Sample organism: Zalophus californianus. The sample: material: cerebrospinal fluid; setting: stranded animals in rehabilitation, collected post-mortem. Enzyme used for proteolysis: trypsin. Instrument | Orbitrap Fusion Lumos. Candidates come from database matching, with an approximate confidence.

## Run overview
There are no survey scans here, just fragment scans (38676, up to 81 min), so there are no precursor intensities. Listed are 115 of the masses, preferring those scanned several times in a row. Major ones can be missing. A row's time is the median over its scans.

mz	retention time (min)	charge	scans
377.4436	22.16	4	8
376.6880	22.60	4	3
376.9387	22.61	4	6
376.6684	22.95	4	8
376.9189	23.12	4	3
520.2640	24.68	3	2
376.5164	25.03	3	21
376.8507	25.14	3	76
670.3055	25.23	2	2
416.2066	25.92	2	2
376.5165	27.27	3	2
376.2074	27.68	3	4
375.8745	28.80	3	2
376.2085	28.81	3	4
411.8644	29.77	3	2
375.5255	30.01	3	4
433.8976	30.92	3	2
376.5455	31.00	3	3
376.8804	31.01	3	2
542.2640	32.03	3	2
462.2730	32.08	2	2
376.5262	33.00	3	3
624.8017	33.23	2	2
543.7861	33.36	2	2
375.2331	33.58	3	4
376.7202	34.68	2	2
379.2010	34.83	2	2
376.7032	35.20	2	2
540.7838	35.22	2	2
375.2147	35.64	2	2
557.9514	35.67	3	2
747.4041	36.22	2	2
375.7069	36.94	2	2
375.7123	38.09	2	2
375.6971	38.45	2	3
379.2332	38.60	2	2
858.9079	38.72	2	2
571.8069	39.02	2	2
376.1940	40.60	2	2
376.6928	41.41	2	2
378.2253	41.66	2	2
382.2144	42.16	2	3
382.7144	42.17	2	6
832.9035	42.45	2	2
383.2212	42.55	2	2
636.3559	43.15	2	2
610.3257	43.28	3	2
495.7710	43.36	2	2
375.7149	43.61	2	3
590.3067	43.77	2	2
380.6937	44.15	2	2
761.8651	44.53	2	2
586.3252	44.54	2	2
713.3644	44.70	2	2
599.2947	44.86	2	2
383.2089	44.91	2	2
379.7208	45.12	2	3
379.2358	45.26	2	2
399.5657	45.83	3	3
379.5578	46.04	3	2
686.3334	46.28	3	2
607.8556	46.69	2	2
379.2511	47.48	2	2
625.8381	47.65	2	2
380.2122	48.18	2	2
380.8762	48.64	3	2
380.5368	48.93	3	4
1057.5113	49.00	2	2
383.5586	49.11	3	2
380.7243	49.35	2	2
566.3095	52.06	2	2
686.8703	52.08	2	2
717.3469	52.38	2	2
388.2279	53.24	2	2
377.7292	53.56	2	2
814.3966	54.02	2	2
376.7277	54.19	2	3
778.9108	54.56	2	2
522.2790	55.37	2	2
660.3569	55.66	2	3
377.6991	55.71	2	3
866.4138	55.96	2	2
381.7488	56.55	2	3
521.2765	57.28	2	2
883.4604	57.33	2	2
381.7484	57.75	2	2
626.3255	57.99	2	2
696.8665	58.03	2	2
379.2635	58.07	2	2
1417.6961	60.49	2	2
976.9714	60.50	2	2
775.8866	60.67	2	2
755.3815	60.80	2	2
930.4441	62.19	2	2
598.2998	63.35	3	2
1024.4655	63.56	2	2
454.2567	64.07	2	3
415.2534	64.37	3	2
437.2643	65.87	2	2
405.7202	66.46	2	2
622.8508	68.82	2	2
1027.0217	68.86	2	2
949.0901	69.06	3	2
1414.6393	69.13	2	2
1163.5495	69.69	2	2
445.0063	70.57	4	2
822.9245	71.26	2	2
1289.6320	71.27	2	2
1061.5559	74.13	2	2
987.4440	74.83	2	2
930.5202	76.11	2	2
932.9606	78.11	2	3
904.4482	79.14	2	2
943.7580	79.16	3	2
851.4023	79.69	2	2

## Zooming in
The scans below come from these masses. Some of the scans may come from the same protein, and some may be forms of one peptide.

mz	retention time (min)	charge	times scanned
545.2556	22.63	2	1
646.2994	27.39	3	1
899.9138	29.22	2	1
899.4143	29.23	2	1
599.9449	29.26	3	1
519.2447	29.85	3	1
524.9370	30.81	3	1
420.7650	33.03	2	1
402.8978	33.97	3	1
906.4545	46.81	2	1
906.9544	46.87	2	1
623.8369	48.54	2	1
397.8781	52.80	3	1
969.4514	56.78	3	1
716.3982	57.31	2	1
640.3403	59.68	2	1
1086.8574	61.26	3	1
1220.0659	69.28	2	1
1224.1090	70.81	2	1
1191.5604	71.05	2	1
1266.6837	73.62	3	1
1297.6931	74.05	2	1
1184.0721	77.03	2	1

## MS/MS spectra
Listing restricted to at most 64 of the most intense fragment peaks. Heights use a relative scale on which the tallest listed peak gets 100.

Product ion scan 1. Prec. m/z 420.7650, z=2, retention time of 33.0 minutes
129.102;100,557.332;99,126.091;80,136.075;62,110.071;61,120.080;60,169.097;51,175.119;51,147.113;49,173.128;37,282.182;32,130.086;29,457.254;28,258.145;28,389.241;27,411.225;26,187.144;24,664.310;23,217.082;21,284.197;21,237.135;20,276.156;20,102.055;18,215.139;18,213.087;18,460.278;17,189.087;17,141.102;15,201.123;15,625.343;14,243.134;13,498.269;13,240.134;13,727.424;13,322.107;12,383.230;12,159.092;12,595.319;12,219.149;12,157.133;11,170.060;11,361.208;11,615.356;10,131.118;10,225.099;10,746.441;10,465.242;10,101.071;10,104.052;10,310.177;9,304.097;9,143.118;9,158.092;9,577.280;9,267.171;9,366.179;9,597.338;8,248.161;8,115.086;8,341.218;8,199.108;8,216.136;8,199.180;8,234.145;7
Leading candidate: GLIPALEK (very likely, 90%)
Source protein: Pumilio homolog 3 (PUM3, A0A6J2F4X7)
Marked peaks:
immonium E: 102.055
y(1)-H2O: 129.102
y(1)-NH3: 130.086
a(2): 143.118
y(1): 147.113
y(2)-H2O: 258.145
y(2): 276.156
internal-IPA: 282.182
b(3): 284.197
y(3): 389.241
internal-PALE: 411.225
y(4): 460.278
y(5): 557.332

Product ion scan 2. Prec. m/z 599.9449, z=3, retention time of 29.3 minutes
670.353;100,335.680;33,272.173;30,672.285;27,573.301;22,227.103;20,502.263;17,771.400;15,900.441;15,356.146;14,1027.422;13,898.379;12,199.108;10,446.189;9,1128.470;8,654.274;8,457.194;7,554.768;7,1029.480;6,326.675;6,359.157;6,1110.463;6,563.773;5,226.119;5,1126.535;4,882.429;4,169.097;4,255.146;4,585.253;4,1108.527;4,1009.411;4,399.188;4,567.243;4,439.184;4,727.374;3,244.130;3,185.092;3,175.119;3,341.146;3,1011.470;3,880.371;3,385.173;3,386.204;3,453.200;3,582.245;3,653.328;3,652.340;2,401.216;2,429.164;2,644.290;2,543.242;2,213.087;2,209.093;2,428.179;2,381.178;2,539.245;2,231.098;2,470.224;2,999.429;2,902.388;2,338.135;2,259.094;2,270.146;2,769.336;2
Leading candidate: DKDSPEPEETPATEPR (near certain, 99%)
Source protein: Hepatic and glial cell adhesion molecule (HEPACAM, A0A6J2C430)
Marked peaks:
internal-PA: 169.097
y(1): 175.119
internal-SP: 185.092
internal-TP: 199.108
internal-ET-H2O: 213.087
b(2)-H2O: 226.119
b(2)-NH3: 227.103
internal-ET: 231.098
b(2): 244.130
y(2)-NH3: 255.146
internal-EE: 259.094
internal-TPA: 270.146
y(2): 272.173
y(6)-H2O++: 326.675
y(6)++: 335.680
internal-EPE-H2O: 338.135
b(3)-H2O: 341.146
internal-EPE: 356.146
b(3): 359.157
b(7)++: 385.173
y(7)++: 386.204
internal-ETPA: 399.188
y(3): 401.216
b(4)-H2O: 428.179
b(4)-NH3: 429.164
b(4): 446.189
internal-PEPE: 453.200
internal-PEET: 457.194
y(4): 502.263
b(5): 543.242
y(10)-H2O++: 554.768
y(10)++: 563.773
y(5): 573.301
internal-PEPEE: 582.245
a(6): 644.290
y(6)-H2O: 652.340
y(6)-NH3: 653.328
b(6)-H2O: 654.274
y(6): 670.353
b(6): 672.285
b(7): 769.336
y(7): 771.400
b(8)-H2O: 880.371
y(8)-H2O: 882.429
b(8): 898.379
y(8): 900.441
a(9): 999.429
b(9)-H2O: 1009.411
y(9)-H2O: 1011.470
b(9): 1027.422
y(9): 1029.480
y(10)-H2O: 1108.527
b(10)-H2O: 1110.463
y(10): 1126.535
b(10): 1128.470

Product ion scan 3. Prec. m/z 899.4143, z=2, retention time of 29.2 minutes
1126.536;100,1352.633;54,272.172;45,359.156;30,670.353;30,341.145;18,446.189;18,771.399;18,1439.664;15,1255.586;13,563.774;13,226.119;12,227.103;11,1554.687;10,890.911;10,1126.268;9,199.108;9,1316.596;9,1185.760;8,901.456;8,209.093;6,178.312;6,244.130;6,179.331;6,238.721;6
The same neutral mass as scan 2, in a different charge state and at about the same time. Shared peaks include scan 2's b(2), b(3), b(4), y(2), y(6), y(7), y(10) and y(10)++.
Leading candidate: DKDSPEPEETPATEPR (near certain, 99%)
Source protein: Hepatic and glial cell adhesion molecule (HEPACAM, A0A6J2C430)
Marked peaks:
internal-TP: 199.108
b(2)-H2O: 226.119
b(2)-NH3: 227.103
b(2): 244.130
y(2): 272.172
b(3)-H2O: 341.145
b(3): 359.156
b(4): 446.189
y(10)++: 563.774
y(6): 670.353
y(7): 771.399
y(10): 1126.536
y(11): 1255.586
y(12): 1352.633
y(13): 1439.664
y(14): 1554.687

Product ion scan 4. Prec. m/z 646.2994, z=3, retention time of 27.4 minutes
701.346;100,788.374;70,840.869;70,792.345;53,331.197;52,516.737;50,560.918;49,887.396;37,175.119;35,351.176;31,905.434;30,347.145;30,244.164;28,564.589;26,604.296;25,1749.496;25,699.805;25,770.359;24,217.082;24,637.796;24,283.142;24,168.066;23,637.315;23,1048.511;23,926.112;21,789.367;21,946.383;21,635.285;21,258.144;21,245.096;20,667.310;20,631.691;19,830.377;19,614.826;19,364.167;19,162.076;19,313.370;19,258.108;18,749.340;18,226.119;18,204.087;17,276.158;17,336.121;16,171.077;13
Leading candidate: DKTESVTSGPM(ox)SPEGSPSK (very likely, 90%)
Source protein: Beta-adducin (ADD2, A0A6J2FCK4)
Marked peaks:
b(2)-H2O: 226.119
y(3): 331.197
y(7)++: 351.176
y(10)++: 516.737
y(6): 604.296
b(13)++: 667.310
y(7): 701.346
y(8)-H2O: 770.359
y(8): 788.374
b(8)-H2O: 830.377
b(9)-H2O: 887.396
b(9): 905.434

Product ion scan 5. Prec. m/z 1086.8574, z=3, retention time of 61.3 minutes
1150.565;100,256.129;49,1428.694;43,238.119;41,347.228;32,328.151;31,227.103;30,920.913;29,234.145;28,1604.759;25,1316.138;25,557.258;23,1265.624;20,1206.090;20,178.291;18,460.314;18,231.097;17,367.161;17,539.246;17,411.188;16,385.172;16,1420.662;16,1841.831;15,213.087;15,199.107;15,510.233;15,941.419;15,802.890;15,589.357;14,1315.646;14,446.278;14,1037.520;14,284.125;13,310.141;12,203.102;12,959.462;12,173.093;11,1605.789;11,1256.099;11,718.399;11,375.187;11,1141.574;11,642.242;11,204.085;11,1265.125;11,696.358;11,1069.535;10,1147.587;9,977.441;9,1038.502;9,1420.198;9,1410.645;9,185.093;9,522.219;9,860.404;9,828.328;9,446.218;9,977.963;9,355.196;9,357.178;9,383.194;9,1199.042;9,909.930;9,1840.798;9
Leading candidate: ATTEPETTQPEGVVVN(deam)GREDEQTAEEILSK (near certain, 99%)
Source protein: Beta-adducin (ADD2, A0A6J2FCK4)
Marked peaks:
b(2): 173.093
internal-TT-H2O: 185.093
internal-EP-CO: 199.107
internal-TT: 203.102
internal-TE-H2O: 213.087
internal-EP: 227.103
internal-TE: 231.097
y(2): 234.145
b(3)-H2O: 256.129
internal-PEG: 284.125
internal-TEP-H2O: 310.141
internal-TEP: 328.151
y(3): 347.228
internal-PEGV: 383.194
b(4)-H2O: 385.172
y(4): 460.314
internal-PETTQ: 557.258
y(5): 589.357
y(6): 718.399
y(14)++: 802.890
y(15)++: 860.404
y(16)++: 909.930
b(9)-H2O: 941.419
y(17)++: 959.462
y(19)++: 1037.520
y(21)-H2O++: 1141.574
y(10): 1147.587
y(21)++: 1150.565
y(22)-NH3++: 1206.090
y(23)-H2O++: 1256.099
y(23)++: 1265.125
y(23)++ isotope: 1265.624
y(24)++: 1315.646
y(24)++ isotope: 1316.138
y(26)-NH3++: 1420.198
y(26)++: 1428.694
y(14): 1604.759

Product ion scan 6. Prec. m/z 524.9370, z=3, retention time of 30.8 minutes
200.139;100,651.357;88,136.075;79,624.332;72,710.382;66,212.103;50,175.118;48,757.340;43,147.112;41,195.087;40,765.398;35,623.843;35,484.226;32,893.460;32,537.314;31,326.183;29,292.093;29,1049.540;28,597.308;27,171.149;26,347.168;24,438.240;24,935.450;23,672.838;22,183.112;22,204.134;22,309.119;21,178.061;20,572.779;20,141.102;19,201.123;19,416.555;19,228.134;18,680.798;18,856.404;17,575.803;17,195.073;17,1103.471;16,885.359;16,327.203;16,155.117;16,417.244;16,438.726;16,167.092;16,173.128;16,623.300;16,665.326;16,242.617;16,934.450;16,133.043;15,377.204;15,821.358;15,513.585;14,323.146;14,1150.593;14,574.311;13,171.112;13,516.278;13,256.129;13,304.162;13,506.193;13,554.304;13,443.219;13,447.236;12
Leading candidate: NPNPTGVQNPHIER (near certain, 99%)
Source protein: Dual specificity mitogen-activated protein kinase kinase 4 (MAP2K4, A0A6J2FQT2)
Marked peaks:
y(1): 175.118
b(2)-NH3: 195.073
b(2): 212.103
internal-PTG: 256.129
y(2): 304.162
b(3)-NH3: 309.119
y(5)++: 326.183
y(11)+++: 416.555
y(3): 417.244
y(7)-NH3++: 438.726
y(7)++: 447.236
y(9)-H2O++: 516.278
y(4): 554.304
y(10)++: 575.803
y(11)++: 624.332
y(5): 651.357
y(12)-NH3++: 672.838
y(6): 765.398
y(7): 893.460
y(9): 1049.540
y(10): 1150.593

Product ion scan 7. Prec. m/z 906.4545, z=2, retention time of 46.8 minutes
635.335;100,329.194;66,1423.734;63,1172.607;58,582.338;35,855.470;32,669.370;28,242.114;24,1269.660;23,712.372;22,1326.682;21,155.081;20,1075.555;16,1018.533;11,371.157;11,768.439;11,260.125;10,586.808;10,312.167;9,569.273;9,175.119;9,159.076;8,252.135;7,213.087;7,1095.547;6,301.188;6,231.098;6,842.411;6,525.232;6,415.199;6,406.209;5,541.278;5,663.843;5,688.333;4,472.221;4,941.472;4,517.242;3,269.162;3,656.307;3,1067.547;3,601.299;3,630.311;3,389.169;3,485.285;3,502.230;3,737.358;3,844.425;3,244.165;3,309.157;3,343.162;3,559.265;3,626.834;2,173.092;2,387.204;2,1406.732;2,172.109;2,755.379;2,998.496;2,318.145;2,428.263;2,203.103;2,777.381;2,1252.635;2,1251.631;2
Leading candidate: SATEPGPPGYSVSPGVPGR (near certain, 99%)
Source protein: Hepatic and glial cell adhesion molecule (HEPACAM, A0A6J2C430)
Marked peaks:
internal-PG: 155.081
b(2): 159.076
internal-AT: 173.092
y(1): 175.119
internal-TE-CO: 203.103
internal-TE-H2O: 213.087
internal-TE: 231.098
b(3)-H2O: 242.114
internal-PGP: 252.135
b(3): 260.125
internal-GPPG: 309.157
y(3)-NH3: 312.167
internal-PGY: 318.145
y(3): 329.194
b(4)-H2O: 371.157
b(4): 389.169
internal-PGPPG: 406.209
internal-PPGY: 415.199
y(4): 428.263
y(5): 485.285
internal-PPGYS: 502.230
b(6)-H2O: 525.232
internal-PGPPGY: 569.273
y(6): 582.338
y(12)++: 586.808
internal-PPGYSV: 601.299
y(13)++: 635.335
y(14)++: 663.843
y(7): 669.370
y(15)++: 712.372
y(8): 768.439
y(9): 855.470
y(10): 1018.533
y(11): 1075.555
y(12): 1172.607
y(13)-NH3: 1252.635
y(13): 1269.660
y(14): 1326.682
y(15): 1423.734

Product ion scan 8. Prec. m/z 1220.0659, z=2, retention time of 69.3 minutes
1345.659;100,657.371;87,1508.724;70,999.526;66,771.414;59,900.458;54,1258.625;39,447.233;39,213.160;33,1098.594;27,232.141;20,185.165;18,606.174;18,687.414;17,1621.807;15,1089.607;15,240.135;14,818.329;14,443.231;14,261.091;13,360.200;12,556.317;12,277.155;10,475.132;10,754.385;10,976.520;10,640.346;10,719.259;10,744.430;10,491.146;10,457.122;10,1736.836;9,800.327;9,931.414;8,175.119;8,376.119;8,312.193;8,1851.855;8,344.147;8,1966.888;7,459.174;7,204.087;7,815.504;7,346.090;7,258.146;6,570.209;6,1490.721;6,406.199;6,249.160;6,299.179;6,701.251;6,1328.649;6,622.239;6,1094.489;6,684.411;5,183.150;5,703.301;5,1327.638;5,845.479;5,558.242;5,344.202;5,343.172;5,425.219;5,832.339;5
Leading candidate: VLMEDDDLYSC(cam)VVENPISQGR (near certain, 99%)
Source protein: Hepatic and glial cell adhesion molecule (HEPACAM, A0A6J2C430)
Marked peaks:
y(1): 175.119
a(2): 185.165
b(2): 213.160
y(2): 232.141
internal-LY-CO: 249.160
internal-ME: 261.091
internal-LY: 277.155
y(3)-NH3: 343.172
internal-DDL: 344.147
b(3): 344.202
internal-DDD: 346.090
y(3): 360.200
internal-MED: 376.119
y(4): 447.233
internal-DDDL: 459.174
internal-EDDD: 475.132
internal-MEDD: 491.146
y(6)-NH3: 640.346
y(6): 657.371
b(6): 703.301
y(7)-NH3: 754.385
y(7): 771.414
b(7): 818.329
y(8): 900.458
b(8): 931.414
y(9): 999.526
y(10): 1098.594
y(11): 1258.625
y(12)-H2O: 1327.638
y(12)-H2O isotope: 1328.649
y(12): 1345.659
y(13)-H2O: 1490.721
y(13): 1508.724
y(14): 1621.807
y(15): 1736.836
y(16): 1851.855
y(17): 1966.888

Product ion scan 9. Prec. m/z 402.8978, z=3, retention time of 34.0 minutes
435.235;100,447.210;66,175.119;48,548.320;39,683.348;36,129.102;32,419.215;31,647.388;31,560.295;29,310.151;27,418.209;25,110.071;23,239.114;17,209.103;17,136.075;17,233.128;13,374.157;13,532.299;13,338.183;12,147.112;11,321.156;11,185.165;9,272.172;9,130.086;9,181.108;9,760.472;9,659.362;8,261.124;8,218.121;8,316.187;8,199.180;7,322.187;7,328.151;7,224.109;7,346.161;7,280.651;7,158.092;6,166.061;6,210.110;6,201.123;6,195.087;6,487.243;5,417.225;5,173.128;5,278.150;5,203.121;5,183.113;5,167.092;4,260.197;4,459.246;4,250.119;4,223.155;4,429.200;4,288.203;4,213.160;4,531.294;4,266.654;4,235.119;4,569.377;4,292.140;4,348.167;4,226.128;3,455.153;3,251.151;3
Leading candidate: THAHIVIPYR (near certain, 99%)
Source protein: Amyloid-beta A4 protein (LOC113916785, A0A6J2C891)
Marked peaks:
immonium H: 110.071
immonium Y: 136.075
y(1)-NH3: 158.092
y(1): 175.119
internal-HA-CO: 181.108
internal-IV-CO: 185.165
internal-HA: 209.103
internal-IV: 213.160
y(3)++: 218.121
internal-HI-CO: 223.155
b(4)++: 224.109
internal-PY-CO: 233.128
b(2): 239.114
internal-HI: 251.151
internal-PY: 261.124
b(5)++: 280.651
b(3)-H2O: 292.140
b(3): 310.151
y(2)-NH3: 321.156
internal-AHI: 322.187
y(2): 338.183
internal-HAH: 346.161
y(3)-H2O: 417.225
y(3)-NH3: 418.209
a(4): 419.215
b(4)-H2O: 429.200
y(3): 435.235
b(4): 447.210
internal-HAHI: 459.246
y(4)-NH3: 531.294
a(5): 532.299
y(4): 548.320
b(5): 560.295
y(5): 647.388
b(6): 659.362
y(6): 760.472

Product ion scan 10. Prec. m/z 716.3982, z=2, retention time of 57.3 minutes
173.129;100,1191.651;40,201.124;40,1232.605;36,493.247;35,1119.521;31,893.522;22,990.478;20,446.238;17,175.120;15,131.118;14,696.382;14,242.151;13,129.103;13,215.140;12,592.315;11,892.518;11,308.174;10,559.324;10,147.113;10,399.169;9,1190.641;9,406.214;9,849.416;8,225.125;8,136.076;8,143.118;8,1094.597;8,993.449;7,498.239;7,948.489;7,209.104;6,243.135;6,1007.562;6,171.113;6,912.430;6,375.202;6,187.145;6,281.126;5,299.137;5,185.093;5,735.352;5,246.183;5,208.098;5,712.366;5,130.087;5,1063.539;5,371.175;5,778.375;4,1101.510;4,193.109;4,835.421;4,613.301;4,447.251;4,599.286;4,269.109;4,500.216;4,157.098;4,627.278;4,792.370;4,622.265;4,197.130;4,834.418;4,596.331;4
Leading candidate: IQPSNPSFTLSLK (very likely, 90%)
Source protein: a variant or close relative of AP complex subunit beta (AP2B1, A0A6J2FL26)
Marked peaks:
y(1)-H2O: 129.103
y(1)-NH3: 130.087
y(1): 147.113
b(2)-NH3: 225.125
b(2): 242.151
y(8): 892.518
y(11): 1190.641

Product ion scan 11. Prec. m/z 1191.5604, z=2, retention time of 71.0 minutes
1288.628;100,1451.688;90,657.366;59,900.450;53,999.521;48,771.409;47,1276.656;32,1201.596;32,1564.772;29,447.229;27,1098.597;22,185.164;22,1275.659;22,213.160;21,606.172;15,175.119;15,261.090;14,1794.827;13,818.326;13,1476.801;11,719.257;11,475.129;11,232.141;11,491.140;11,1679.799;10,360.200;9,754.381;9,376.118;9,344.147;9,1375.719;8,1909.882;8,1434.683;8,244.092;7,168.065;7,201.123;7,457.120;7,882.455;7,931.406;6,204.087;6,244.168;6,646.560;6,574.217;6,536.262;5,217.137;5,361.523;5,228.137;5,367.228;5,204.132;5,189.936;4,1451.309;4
Against scan 8, this peptide measures about 57.01 Da lighter. The peaks in common include that scan's y(2), y(3), y(4), y(6), y(7), y(8), y(9) and y(10). Moved by the same mass: scan 8's y(11) to 1201.596, y(12) to 1288.628, y(13) to 1451.688, y(14) to 1564.772, y(15) to 1679.799.
Leading candidate: VLMEDDDLYSCVVENPISQGR (near certain, 99%)
Source protein: Hepatic and glial cell adhesion molecule (HEPACAM, A0A6J2C430)
Marked peaks:
y(1): 175.119
a(2): 185.164
internal-IS: 201.123
b(2): 213.160
y(2): 232.141
internal-EN: 244.092
internal-ME: 261.090
y(3): 360.200
internal-MED: 376.118
y(4): 447.229
internal-EDDD: 475.129
internal-MEDD: 491.140
y(6): 657.366
y(7)-NH3: 754.381
y(7): 771.409
b(7): 818.326
y(8): 900.450
b(8): 931.406
y(9): 999.521
y(10): 1098.597
y(11): 1201.596
y(12): 1288.628
y(13): 1451.688
y(14): 1564.772
y(15): 1679.799
y(16): 1794.827

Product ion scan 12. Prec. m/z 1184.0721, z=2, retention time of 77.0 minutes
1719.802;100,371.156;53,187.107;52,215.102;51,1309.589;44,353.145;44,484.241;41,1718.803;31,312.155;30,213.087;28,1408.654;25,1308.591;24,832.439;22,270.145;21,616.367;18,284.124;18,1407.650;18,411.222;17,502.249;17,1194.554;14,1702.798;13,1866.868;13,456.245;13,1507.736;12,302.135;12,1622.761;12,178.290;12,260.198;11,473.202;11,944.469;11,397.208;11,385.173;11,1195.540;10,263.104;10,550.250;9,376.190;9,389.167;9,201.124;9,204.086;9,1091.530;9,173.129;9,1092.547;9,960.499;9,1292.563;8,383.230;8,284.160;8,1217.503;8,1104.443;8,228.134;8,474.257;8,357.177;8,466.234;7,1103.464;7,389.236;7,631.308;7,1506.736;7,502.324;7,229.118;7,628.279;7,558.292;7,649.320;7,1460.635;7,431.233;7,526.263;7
Leading candidate: DVSSLFPDVVNCMQTDNLELK (near certain, 99%)
Source protein: AP complex subunit beta (AP2B1, A0A6J2FL26)
Marked peaks:
internal-SL-CO: 173.129
a(2): 187.107
internal-SL: 201.124
internal-PD: 213.087
b(2): 215.102
internal-NL: 228.134
y(2): 260.198
b(3)-H2O: 284.124
b(3): 302.135
internal-PDV: 312.155
internal-NLE: 357.177
b(4)-H2O: 371.156
b(4): 389.167
y(3): 389.236
internal-PDVV: 411.222
a(5): 474.257
b(5)-H2O: 484.241
b(5): 502.249
y(4): 502.324
y(5): 616.367
internal-PDVVNC: 628.279
b(6)-H2O: 631.308
b(6): 649.320
y(7): 832.439
y(8): 960.499
y(9): 1091.530
y(10): 1194.554
y(11): 1308.591
b(13): 1407.650
b(13) isotope: 1408.654
y(13): 1506.736
y(13) isotope: 1507.736
y(15): 1718.803

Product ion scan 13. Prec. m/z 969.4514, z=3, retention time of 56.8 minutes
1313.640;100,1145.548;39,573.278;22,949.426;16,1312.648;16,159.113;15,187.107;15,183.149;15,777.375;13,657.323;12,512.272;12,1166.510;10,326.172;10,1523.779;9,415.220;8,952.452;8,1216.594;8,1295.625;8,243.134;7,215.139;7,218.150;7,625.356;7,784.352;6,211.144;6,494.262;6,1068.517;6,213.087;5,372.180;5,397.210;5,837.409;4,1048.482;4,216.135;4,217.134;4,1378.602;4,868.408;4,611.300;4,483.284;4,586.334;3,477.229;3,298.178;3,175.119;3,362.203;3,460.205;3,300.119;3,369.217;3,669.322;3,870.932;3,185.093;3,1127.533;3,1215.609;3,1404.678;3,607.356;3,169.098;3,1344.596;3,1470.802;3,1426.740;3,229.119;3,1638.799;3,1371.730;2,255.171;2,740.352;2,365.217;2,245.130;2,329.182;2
Leading candidate: no peptide assigned

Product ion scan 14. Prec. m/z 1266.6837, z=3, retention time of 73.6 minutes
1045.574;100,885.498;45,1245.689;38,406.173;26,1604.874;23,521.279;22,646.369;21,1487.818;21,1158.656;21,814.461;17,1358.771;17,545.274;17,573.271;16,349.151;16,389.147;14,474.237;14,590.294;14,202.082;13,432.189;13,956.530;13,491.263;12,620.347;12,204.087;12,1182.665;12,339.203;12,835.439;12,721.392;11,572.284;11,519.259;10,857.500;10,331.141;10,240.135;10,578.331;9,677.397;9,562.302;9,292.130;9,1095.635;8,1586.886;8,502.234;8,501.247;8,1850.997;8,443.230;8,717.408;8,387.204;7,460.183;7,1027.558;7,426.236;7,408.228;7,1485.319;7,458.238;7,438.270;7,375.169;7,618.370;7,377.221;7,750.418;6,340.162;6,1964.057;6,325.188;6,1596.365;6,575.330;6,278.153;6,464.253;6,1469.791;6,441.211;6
Leading candidate: NSFGLAPAAPLQVHAPLSPNQTVEISLPLNTVGSVMK (near certain, 99%)
Source protein: a variant or close relative of AP complex subunit beta (AP2B1, A0A6J2FL26)
Marked peaks:
b(2): 202.082
internal-APA: 240.135
y(2): 278.153
internal-SFG: 292.130
internal-PLN: 325.188
b(3)-H2O: 331.141
internal-PLQ: 339.203
internal-PNQ: 340.162
b(3): 349.151
internal-GSVM: 375.169
y(3): 377.221
b(4)-NH3: 389.147
b(4): 406.173
internal-PLNT: 426.236
internal-PLQV: 438.270
internal-PNQT: 441.211
y(4): 464.253
a(5): 491.263
b(5)-H2O: 501.247
b(5)-NH3: 502.234
b(5): 519.259
y(5): 521.279
a(6): 562.302
b(6)-H2O: 572.284
b(6)-NH3: 573.271
internal-PLQVH: 575.330
internal-PAAPLQ: 578.331
b(6): 590.294
y(6): 620.347
internal-PLQVHA: 646.369
y(7): 721.392
y(8): 835.439
y(10)-H2O: 1027.558
y(10): 1045.574
y(11): 1158.656
y(12): 1245.689
y(13): 1358.771
y(28)++: 1485.319
y(14): 1487.818
y(15): 1586.886
y(31)-NH3++: 1596.365
y(31)++: 1604.874
b(19)-H2O: 1850.997

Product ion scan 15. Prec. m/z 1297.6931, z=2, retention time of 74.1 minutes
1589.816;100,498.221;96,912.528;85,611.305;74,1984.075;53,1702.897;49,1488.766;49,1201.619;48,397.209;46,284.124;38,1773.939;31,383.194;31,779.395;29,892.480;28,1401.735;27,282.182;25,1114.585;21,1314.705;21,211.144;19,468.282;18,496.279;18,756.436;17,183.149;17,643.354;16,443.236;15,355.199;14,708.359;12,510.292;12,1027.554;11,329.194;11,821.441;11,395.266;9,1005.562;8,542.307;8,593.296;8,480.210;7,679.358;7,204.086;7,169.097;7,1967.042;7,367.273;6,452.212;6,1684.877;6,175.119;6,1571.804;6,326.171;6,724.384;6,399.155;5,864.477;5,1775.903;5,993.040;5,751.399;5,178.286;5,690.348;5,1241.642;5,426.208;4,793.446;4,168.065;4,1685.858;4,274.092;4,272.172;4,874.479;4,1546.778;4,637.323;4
Leading candidate: IPADVDPLAITSSLSSDGVLTVNGPR (near certain, 99%)
Source protein: Alpha-crystallin B chain (CRYAB, A0A6J2BWW3)
Marked peaks:
internal-PA: 169.097
y(1): 175.119
a(2): 183.149
b(2): 211.144
y(2): 272.172
b(3): 282.182
internal-PAD: 284.124
internal-DPL: 326.171
y(3): 329.194
internal-PADV: 383.194
internal-PLAI: 395.266
b(4): 397.209
y(4)-NH3: 426.208
y(4): 443.236
a(5): 468.282
b(5): 496.279
internal-PADVD: 498.221
y(5): 542.307
b(6)-H2O: 593.296
b(6): 611.305
y(6): 643.354
b(7)-H2O: 690.348
b(7): 708.359
y(7): 756.436
a(8): 793.446
b(8): 821.441
b(9): 892.480
y(9): 912.528
b(10): 1005.562
y(10): 1027.554
y(11): 1114.585
y(12): 1201.619
y(13): 1314.705
y(14): 1401.735
y(15): 1488.766
y(16)-H2O: 1571.804
y(16): 1589.816
y(17)-H2O: 1684.877
y(17): 1702.897
y(18): 1773.939
y(20)-NH3: 1967.042
y(20): 1984.075

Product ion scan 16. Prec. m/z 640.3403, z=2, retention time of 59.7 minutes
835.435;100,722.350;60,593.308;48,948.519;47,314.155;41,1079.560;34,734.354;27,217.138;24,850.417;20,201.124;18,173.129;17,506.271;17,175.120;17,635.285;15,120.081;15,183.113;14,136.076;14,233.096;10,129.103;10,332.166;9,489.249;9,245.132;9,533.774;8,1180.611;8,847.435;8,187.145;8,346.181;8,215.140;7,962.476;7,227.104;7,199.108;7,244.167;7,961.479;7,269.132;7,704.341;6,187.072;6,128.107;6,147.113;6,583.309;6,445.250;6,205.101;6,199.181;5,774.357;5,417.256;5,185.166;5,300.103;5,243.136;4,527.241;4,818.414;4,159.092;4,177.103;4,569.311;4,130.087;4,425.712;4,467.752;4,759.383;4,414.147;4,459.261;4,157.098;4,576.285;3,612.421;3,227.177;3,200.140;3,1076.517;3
Leading candidate: VTMILESPSFR (near certain, 99%)
Source protein: Beta-adducin (ADD2, A0A6J2FCK4)
Marked peaks:
immonium F: 120.081
a(2): 173.129
y(1): 175.120
b(2)-H2O: 183.113
internal-IL-CO: 199.181
b(2): 201.124
internal-TM-CO: 205.101
internal-LE-CO: 215.140
internal-MI-CO: 217.138
internal-IL: 227.177
internal-TM: 233.096
internal-LE: 243.136
internal-MI: 245.132
b(3)-H2O: 314.155
b(3): 332.166
internal-TMI: 346.181
a(4): 417.256
b(4): 445.250
y(4)-NH3: 489.249
y(4): 506.271
y(5)-NH3: 576.285
y(5): 593.308
y(6)-H2O: 704.341
y(6): 722.350
y(7)-NH3: 818.414
y(7): 835.435
y(8): 948.519
y(9): 1079.560
y(10): 1180.611

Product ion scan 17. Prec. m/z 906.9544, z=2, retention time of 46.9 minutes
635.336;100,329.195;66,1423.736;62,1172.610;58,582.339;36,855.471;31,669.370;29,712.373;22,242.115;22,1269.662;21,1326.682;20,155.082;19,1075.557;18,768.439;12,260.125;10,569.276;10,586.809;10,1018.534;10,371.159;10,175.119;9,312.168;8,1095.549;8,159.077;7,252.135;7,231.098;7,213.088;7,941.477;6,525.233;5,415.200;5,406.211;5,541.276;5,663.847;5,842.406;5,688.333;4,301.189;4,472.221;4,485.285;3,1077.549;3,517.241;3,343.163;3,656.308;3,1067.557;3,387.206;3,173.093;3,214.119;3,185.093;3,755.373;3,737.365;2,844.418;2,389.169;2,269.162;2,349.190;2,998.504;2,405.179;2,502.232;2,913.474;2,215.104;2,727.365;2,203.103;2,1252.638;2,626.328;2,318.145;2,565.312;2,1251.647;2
Leading candidate: SATEPGPPGYSVSPGVPGR as its M+1 isotope (near certain, 99%)
Source protein: Hepatic and glial cell adhesion molecule (HEPACAM, A0A6J2C430)
Marked peaks:
internal-PG: 155.082
b(2): 159.077
internal-AT: 173.093
y(1): 175.119
internal-SP: 185.093
internal-TE-CO: 203.103
internal-TE-H2O: 213.088
internal-TE: 231.098
b(3)-H2O: 242.115
internal-PGP: 252.135
b(3): 260.125
y(3)-NH3: 312.168
internal-PGY: 318.145
y(3): 329.195
internal-PGPP: 349.190
b(4)-H2O: 371.159
b(4): 389.169
internal-PGYS: 405.179
internal-PGPPG: 406.211
internal-PPGY: 415.200
y(5): 485.285
internal-PPGYS: 502.232
b(6)-H2O: 525.233
y(6)-NH3: 565.312
internal-PGPPGY: 569.276
y(6): 582.339
y(12)++: 586.809
y(13)-H2O++: 626.328
y(13)++: 635.336
y(14)++: 663.847
y(7): 669.370
y(15)++: 712.373
y(8): 768.439
y(9): 855.471
y(10): 1018.534
y(11): 1075.557
y(12): 1172.610
y(13)-H2O: 1251.647
y(13)-NH3: 1252.638
y(13): 1269.662
y(14): 1326.682
y(15): 1423.736

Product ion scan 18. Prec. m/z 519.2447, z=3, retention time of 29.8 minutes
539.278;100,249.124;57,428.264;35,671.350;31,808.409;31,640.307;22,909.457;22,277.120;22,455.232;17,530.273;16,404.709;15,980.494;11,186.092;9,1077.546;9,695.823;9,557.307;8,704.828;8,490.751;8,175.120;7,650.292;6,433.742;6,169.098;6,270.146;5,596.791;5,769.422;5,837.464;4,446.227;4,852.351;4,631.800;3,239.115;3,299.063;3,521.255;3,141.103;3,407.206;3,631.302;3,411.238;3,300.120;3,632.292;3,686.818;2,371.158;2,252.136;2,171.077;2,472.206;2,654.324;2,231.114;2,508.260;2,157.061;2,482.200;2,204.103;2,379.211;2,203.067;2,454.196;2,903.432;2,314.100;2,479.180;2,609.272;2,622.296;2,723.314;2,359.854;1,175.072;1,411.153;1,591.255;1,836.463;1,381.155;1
Leading candidate: FESDPATHNEPGVR (near certain, 99%)
Source protein: Septin (SEPTIN11, A0A6J2DF41)
Marked peaks:
internal-PA-CO: 141.103
internal-PA: 169.098
internal-SD-CO: 175.072
y(1): 175.120
internal-SD: 203.067
internal-TH: 239.115
a(2): 249.124
internal-PAT-H2O: 252.136
internal-PAT: 270.146
b(2): 277.120
internal-SDP: 300.120
internal-SDPA: 371.158
internal-HNE: 381.155
y(7)++: 404.709
internal-PATH: 407.206
y(4)-NH3: 411.238
y(4): 428.264
y(8)-H2O++: 446.227
y(8)++: 455.232
b(4): 479.180
internal-THNE: 482.200
y(9)++: 490.751
y(10)-H2O++: 530.273
y(10)++: 539.278
y(5): 557.307
y(11)++: 596.791
y(12)-H2O++: 631.302
y(12)-NH3++: 631.800
y(12)++: 640.307
internal-PATHNE: 650.292
y(6)-NH3: 654.324
y(6): 671.350
y(13)-H2O++: 695.823
y(13)++: 704.828
y(7): 808.409
y(8): 909.457
y(9): 980.494
y(10): 1077.546

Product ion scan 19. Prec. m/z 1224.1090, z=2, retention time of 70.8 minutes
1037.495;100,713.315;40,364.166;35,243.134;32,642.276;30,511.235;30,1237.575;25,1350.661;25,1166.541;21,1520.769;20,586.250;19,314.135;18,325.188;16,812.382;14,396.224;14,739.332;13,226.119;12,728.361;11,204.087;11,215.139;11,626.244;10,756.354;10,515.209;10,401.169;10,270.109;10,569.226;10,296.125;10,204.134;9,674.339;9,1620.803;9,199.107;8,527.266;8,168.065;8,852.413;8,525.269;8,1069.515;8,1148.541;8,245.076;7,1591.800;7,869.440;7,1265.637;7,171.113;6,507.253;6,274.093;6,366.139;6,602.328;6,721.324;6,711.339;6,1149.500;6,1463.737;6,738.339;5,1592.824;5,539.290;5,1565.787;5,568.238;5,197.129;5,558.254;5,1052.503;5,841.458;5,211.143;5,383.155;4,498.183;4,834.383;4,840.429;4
Leading candidate: LEVPTDSNAGLLAEPQVAMFC(cam)GK (near certain, 99%)
Source protein: Amyloid-beta A4 protein (LOC113916785, A0A6J2C891)
Marked peaks:
internal-GL: 171.113
internal-VP: 197.129
internal-PT: 199.107
y(2): 204.134
a(2): 215.139
internal-PQ: 226.119
b(2): 243.134
internal-PTD-H2O: 296.125
internal-PTD: 314.135
internal-PQV: 325.188
y(3): 364.166
internal-PQVA: 396.224
internal-PTDS: 401.169
y(4): 511.235
internal-PTDSN: 515.209
internal-PQVAM: 527.266
internal-PTDSNA: 586.250
y(5): 642.276
internal-PQVAMF: 674.339
y(6): 713.315
y(7): 812.382
y(9): 1037.495
y(10)-NH3: 1149.500
y(10): 1166.541
y(11): 1237.575
y(12): 1350.661
y(13): 1463.737
y(14): 1520.769
y(15): 1591.800

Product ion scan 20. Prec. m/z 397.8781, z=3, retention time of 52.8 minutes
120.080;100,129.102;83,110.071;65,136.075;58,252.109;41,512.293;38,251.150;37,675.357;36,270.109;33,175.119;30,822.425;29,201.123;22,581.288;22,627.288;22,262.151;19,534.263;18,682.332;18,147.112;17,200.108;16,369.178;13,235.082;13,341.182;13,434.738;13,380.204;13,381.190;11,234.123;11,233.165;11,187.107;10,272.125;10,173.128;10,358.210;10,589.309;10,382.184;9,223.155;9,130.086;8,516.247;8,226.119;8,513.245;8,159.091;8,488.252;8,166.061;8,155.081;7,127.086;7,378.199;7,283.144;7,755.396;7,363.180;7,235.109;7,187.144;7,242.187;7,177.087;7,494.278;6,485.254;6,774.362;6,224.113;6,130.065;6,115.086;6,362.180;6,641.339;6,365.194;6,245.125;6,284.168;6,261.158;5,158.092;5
Leading candidate: LKDFLHNFSA (very likely, 85%)
Source protein: Lysophospholipase D GDPD1 (GDPD1, A0A6J2FPL0)
Marked peaks:
immonium H: 110.071
immonium F: 120.080
y(2): 177.087
b(2): 242.187
b(7)++: 434.738

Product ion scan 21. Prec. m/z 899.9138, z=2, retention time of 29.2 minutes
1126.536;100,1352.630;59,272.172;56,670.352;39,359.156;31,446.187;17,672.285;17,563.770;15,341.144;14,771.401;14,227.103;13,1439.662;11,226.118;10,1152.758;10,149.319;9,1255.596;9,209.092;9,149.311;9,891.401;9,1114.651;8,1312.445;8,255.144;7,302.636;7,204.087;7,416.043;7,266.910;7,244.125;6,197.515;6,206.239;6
Leading candidate: DKDSPEPEETPATEPR as its M+1 isotope (near certain, 99%)
Source protein: Hepatic and glial cell adhesion molecule (HEPACAM, A0A6J2C430)
Marked peaks:
b(2)-H2O: 226.118
b(2)-NH3: 227.103
b(2): 244.125
y(2)-NH3: 255.144
y(2): 272.172
b(3)-H2O: 341.144
b(3): 359.156
b(4): 446.187
y(10)++: 563.770
y(6): 670.352
b(6): 672.285
y(7): 771.401
y(10): 1126.536
y(11): 1255.596
y(12): 1352.630
y(13): 1439.662

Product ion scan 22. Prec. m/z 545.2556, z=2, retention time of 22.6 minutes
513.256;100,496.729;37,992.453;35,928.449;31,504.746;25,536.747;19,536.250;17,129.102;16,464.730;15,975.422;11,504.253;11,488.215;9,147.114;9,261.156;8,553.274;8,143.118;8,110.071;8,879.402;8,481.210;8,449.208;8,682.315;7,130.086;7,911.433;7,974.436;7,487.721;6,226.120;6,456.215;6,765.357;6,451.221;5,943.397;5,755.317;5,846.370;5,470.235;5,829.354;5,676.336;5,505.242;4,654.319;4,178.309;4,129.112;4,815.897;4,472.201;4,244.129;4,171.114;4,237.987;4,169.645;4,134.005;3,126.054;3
Leading candidate: KDQNPAEC(cam)K (very likely, 95%)
Source protein: Nucleosome assembly protein 1-like 1 isoform X1 (NAP1L1, A0A6J2D9U5)
Marked peaks:
y(1)-H2O: 129.102
y(1)-NH3: 130.086
y(1): 147.114
b(2)-H2O: 226.120
b(2): 244.129
b(8)++: 472.201
y(8)++: 481.210
precursor-H2O++: 536.250
precursor-NH3++: 536.747
b(6): 654.319
b(7)-H2O: 765.357
y(7)-NH3: 829.354
y(7): 846.370
b(8): 943.397

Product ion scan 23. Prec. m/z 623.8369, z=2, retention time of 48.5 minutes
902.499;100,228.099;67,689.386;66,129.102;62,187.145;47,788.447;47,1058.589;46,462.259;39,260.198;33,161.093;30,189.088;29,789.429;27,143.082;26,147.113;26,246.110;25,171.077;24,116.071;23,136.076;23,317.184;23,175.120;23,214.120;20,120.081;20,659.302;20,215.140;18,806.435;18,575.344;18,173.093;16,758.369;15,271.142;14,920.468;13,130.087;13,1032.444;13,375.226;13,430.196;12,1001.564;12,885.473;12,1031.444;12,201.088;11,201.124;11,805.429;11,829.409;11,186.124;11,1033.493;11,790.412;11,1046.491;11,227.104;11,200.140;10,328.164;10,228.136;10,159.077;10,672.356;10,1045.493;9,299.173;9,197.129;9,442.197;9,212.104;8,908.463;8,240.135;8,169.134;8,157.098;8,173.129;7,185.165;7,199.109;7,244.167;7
Leading candidate: STGVNVNISDLK (near certain, 99%)
Source protein: Lysophospholipase D GDPD1 (GDPD1, A0A6J2FPL0)
Marked peaks:
y(1)-H2O: 129.102
y(1)-NH3: 130.087
y(1): 147.113
internal-GV: 157.098
internal-TG: 159.077
a(2): 161.093
b(2)-H2O: 171.077
internal-IS-CO: 173.129
internal-VN-CO: 186.124
b(2): 189.088
internal-NI-CO: 200.140
internal-IS: 201.124
internal-VN: 214.120
b(3)-H2O: 228.099
internal-NI: 228.136
b(3): 246.110
y(2): 260.198
internal-GVN: 271.142
internal-NVN: 328.164
y(3): 375.226
internal-NISD: 430.196
b(5)-NH3: 442.197
y(4): 462.259
y(5): 575.344
y(6)-NH3: 672.356
y(6): 689.386
y(8)-NH3: 885.473
y(8): 902.499
y(9): 1001.564
y(10): 1058.589

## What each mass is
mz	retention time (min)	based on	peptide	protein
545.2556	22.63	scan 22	KDQNPAEC(cam)K	NAP1L1
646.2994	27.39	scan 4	DKTESVTSGPM(ox)SPEGSPSK	ADD2
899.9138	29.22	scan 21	DKDSPEPEETPATEPR as its M+1 isotope	HEPACAM
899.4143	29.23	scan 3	DKDSPEPEETPATEPR	HEPACAM
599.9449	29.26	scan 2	DKDSPEPEETPATEPR	HEPACAM
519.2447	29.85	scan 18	FESDPATHNEPGVR	SEPTIN11
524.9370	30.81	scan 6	NPNPTGVQNPHIER	MAP2K4
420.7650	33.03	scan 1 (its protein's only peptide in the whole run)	GLIPALEK	PUM3 (rests on one peptide)
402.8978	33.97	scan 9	THAHIVIPYR	Amyloid-beta A4 protein (A0A6J2C891)
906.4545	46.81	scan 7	SATEPGPPGYSVSPGVPGR	HEPACAM
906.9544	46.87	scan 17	SATEPGPPGYSVSPGVPGR as its M+1 isotope	HEPACAM
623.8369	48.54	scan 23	STGVNVNISDLK	GDPD1
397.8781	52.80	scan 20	LKDFLHNFSA	GDPD1
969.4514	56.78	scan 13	unknown	-
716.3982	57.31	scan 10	IQPSNPSFTLSLK	a variant or close relative of AP2B1
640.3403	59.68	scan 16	VTMILESPSFR	ADD2
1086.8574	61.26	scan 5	ATTEPETTQPEGVVVN(deam)GREDEQTAEEILSK	ADD2
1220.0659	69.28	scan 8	VLMEDDDLYSC(cam)VVENPISQGR	HEPACAM
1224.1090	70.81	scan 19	LEVPTDSNAGLLAEPQVAMFC(cam)GK	Amyloid-beta A4 protein (A0A6J2C891)
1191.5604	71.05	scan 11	VLMEDDDLYSCVVENPISQGR	HEPACAM
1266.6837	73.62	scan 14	NSFGLAPAAPLQVHAPLSPNQTVEISLPLNTVGSVMK	a variant or close relative of AP2B1
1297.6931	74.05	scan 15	IPADVDPLAITSSLSSDGVLTVNGPR	CRYAB
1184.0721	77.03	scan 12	DVSSLFPDVVNCMQTDNLELK	AP2B1

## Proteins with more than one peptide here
- Scans 2, 3, 7, 8, 11, 17 and 21: 3 peptides of Hepatic and glial cell adhesion molecule (HEPACAM, A0A6J2C430). These scans cover residues 207-227 and 369-403 of its 470 residues.
- Scans 4, 5 and 16: 3 peptides of Beta-adducin (ADD2, A0A6J2FCK4). These scans cover residues 54-64, 633-662 and 680-698 of its 724 residues.
- Scans 9 and 19: 2 peptides of Amyloid-beta A4 protein (LOC113916785, A0A6J2C891). These scans cover residues 18-40 and 107-116 of its 770 residues.
- Scans 10, 12 and 14: 3 peptides of AP complex subunit beta (AP2B1, A0A6J2FL26) or of its close relatives.
- Scans 20 and 23: 2 peptides of Lysophospholipase D GDPD1 (GDPD1, A0A6J2FPL0). These scans cover residues 180-191 and 391-400 of its 400 residues.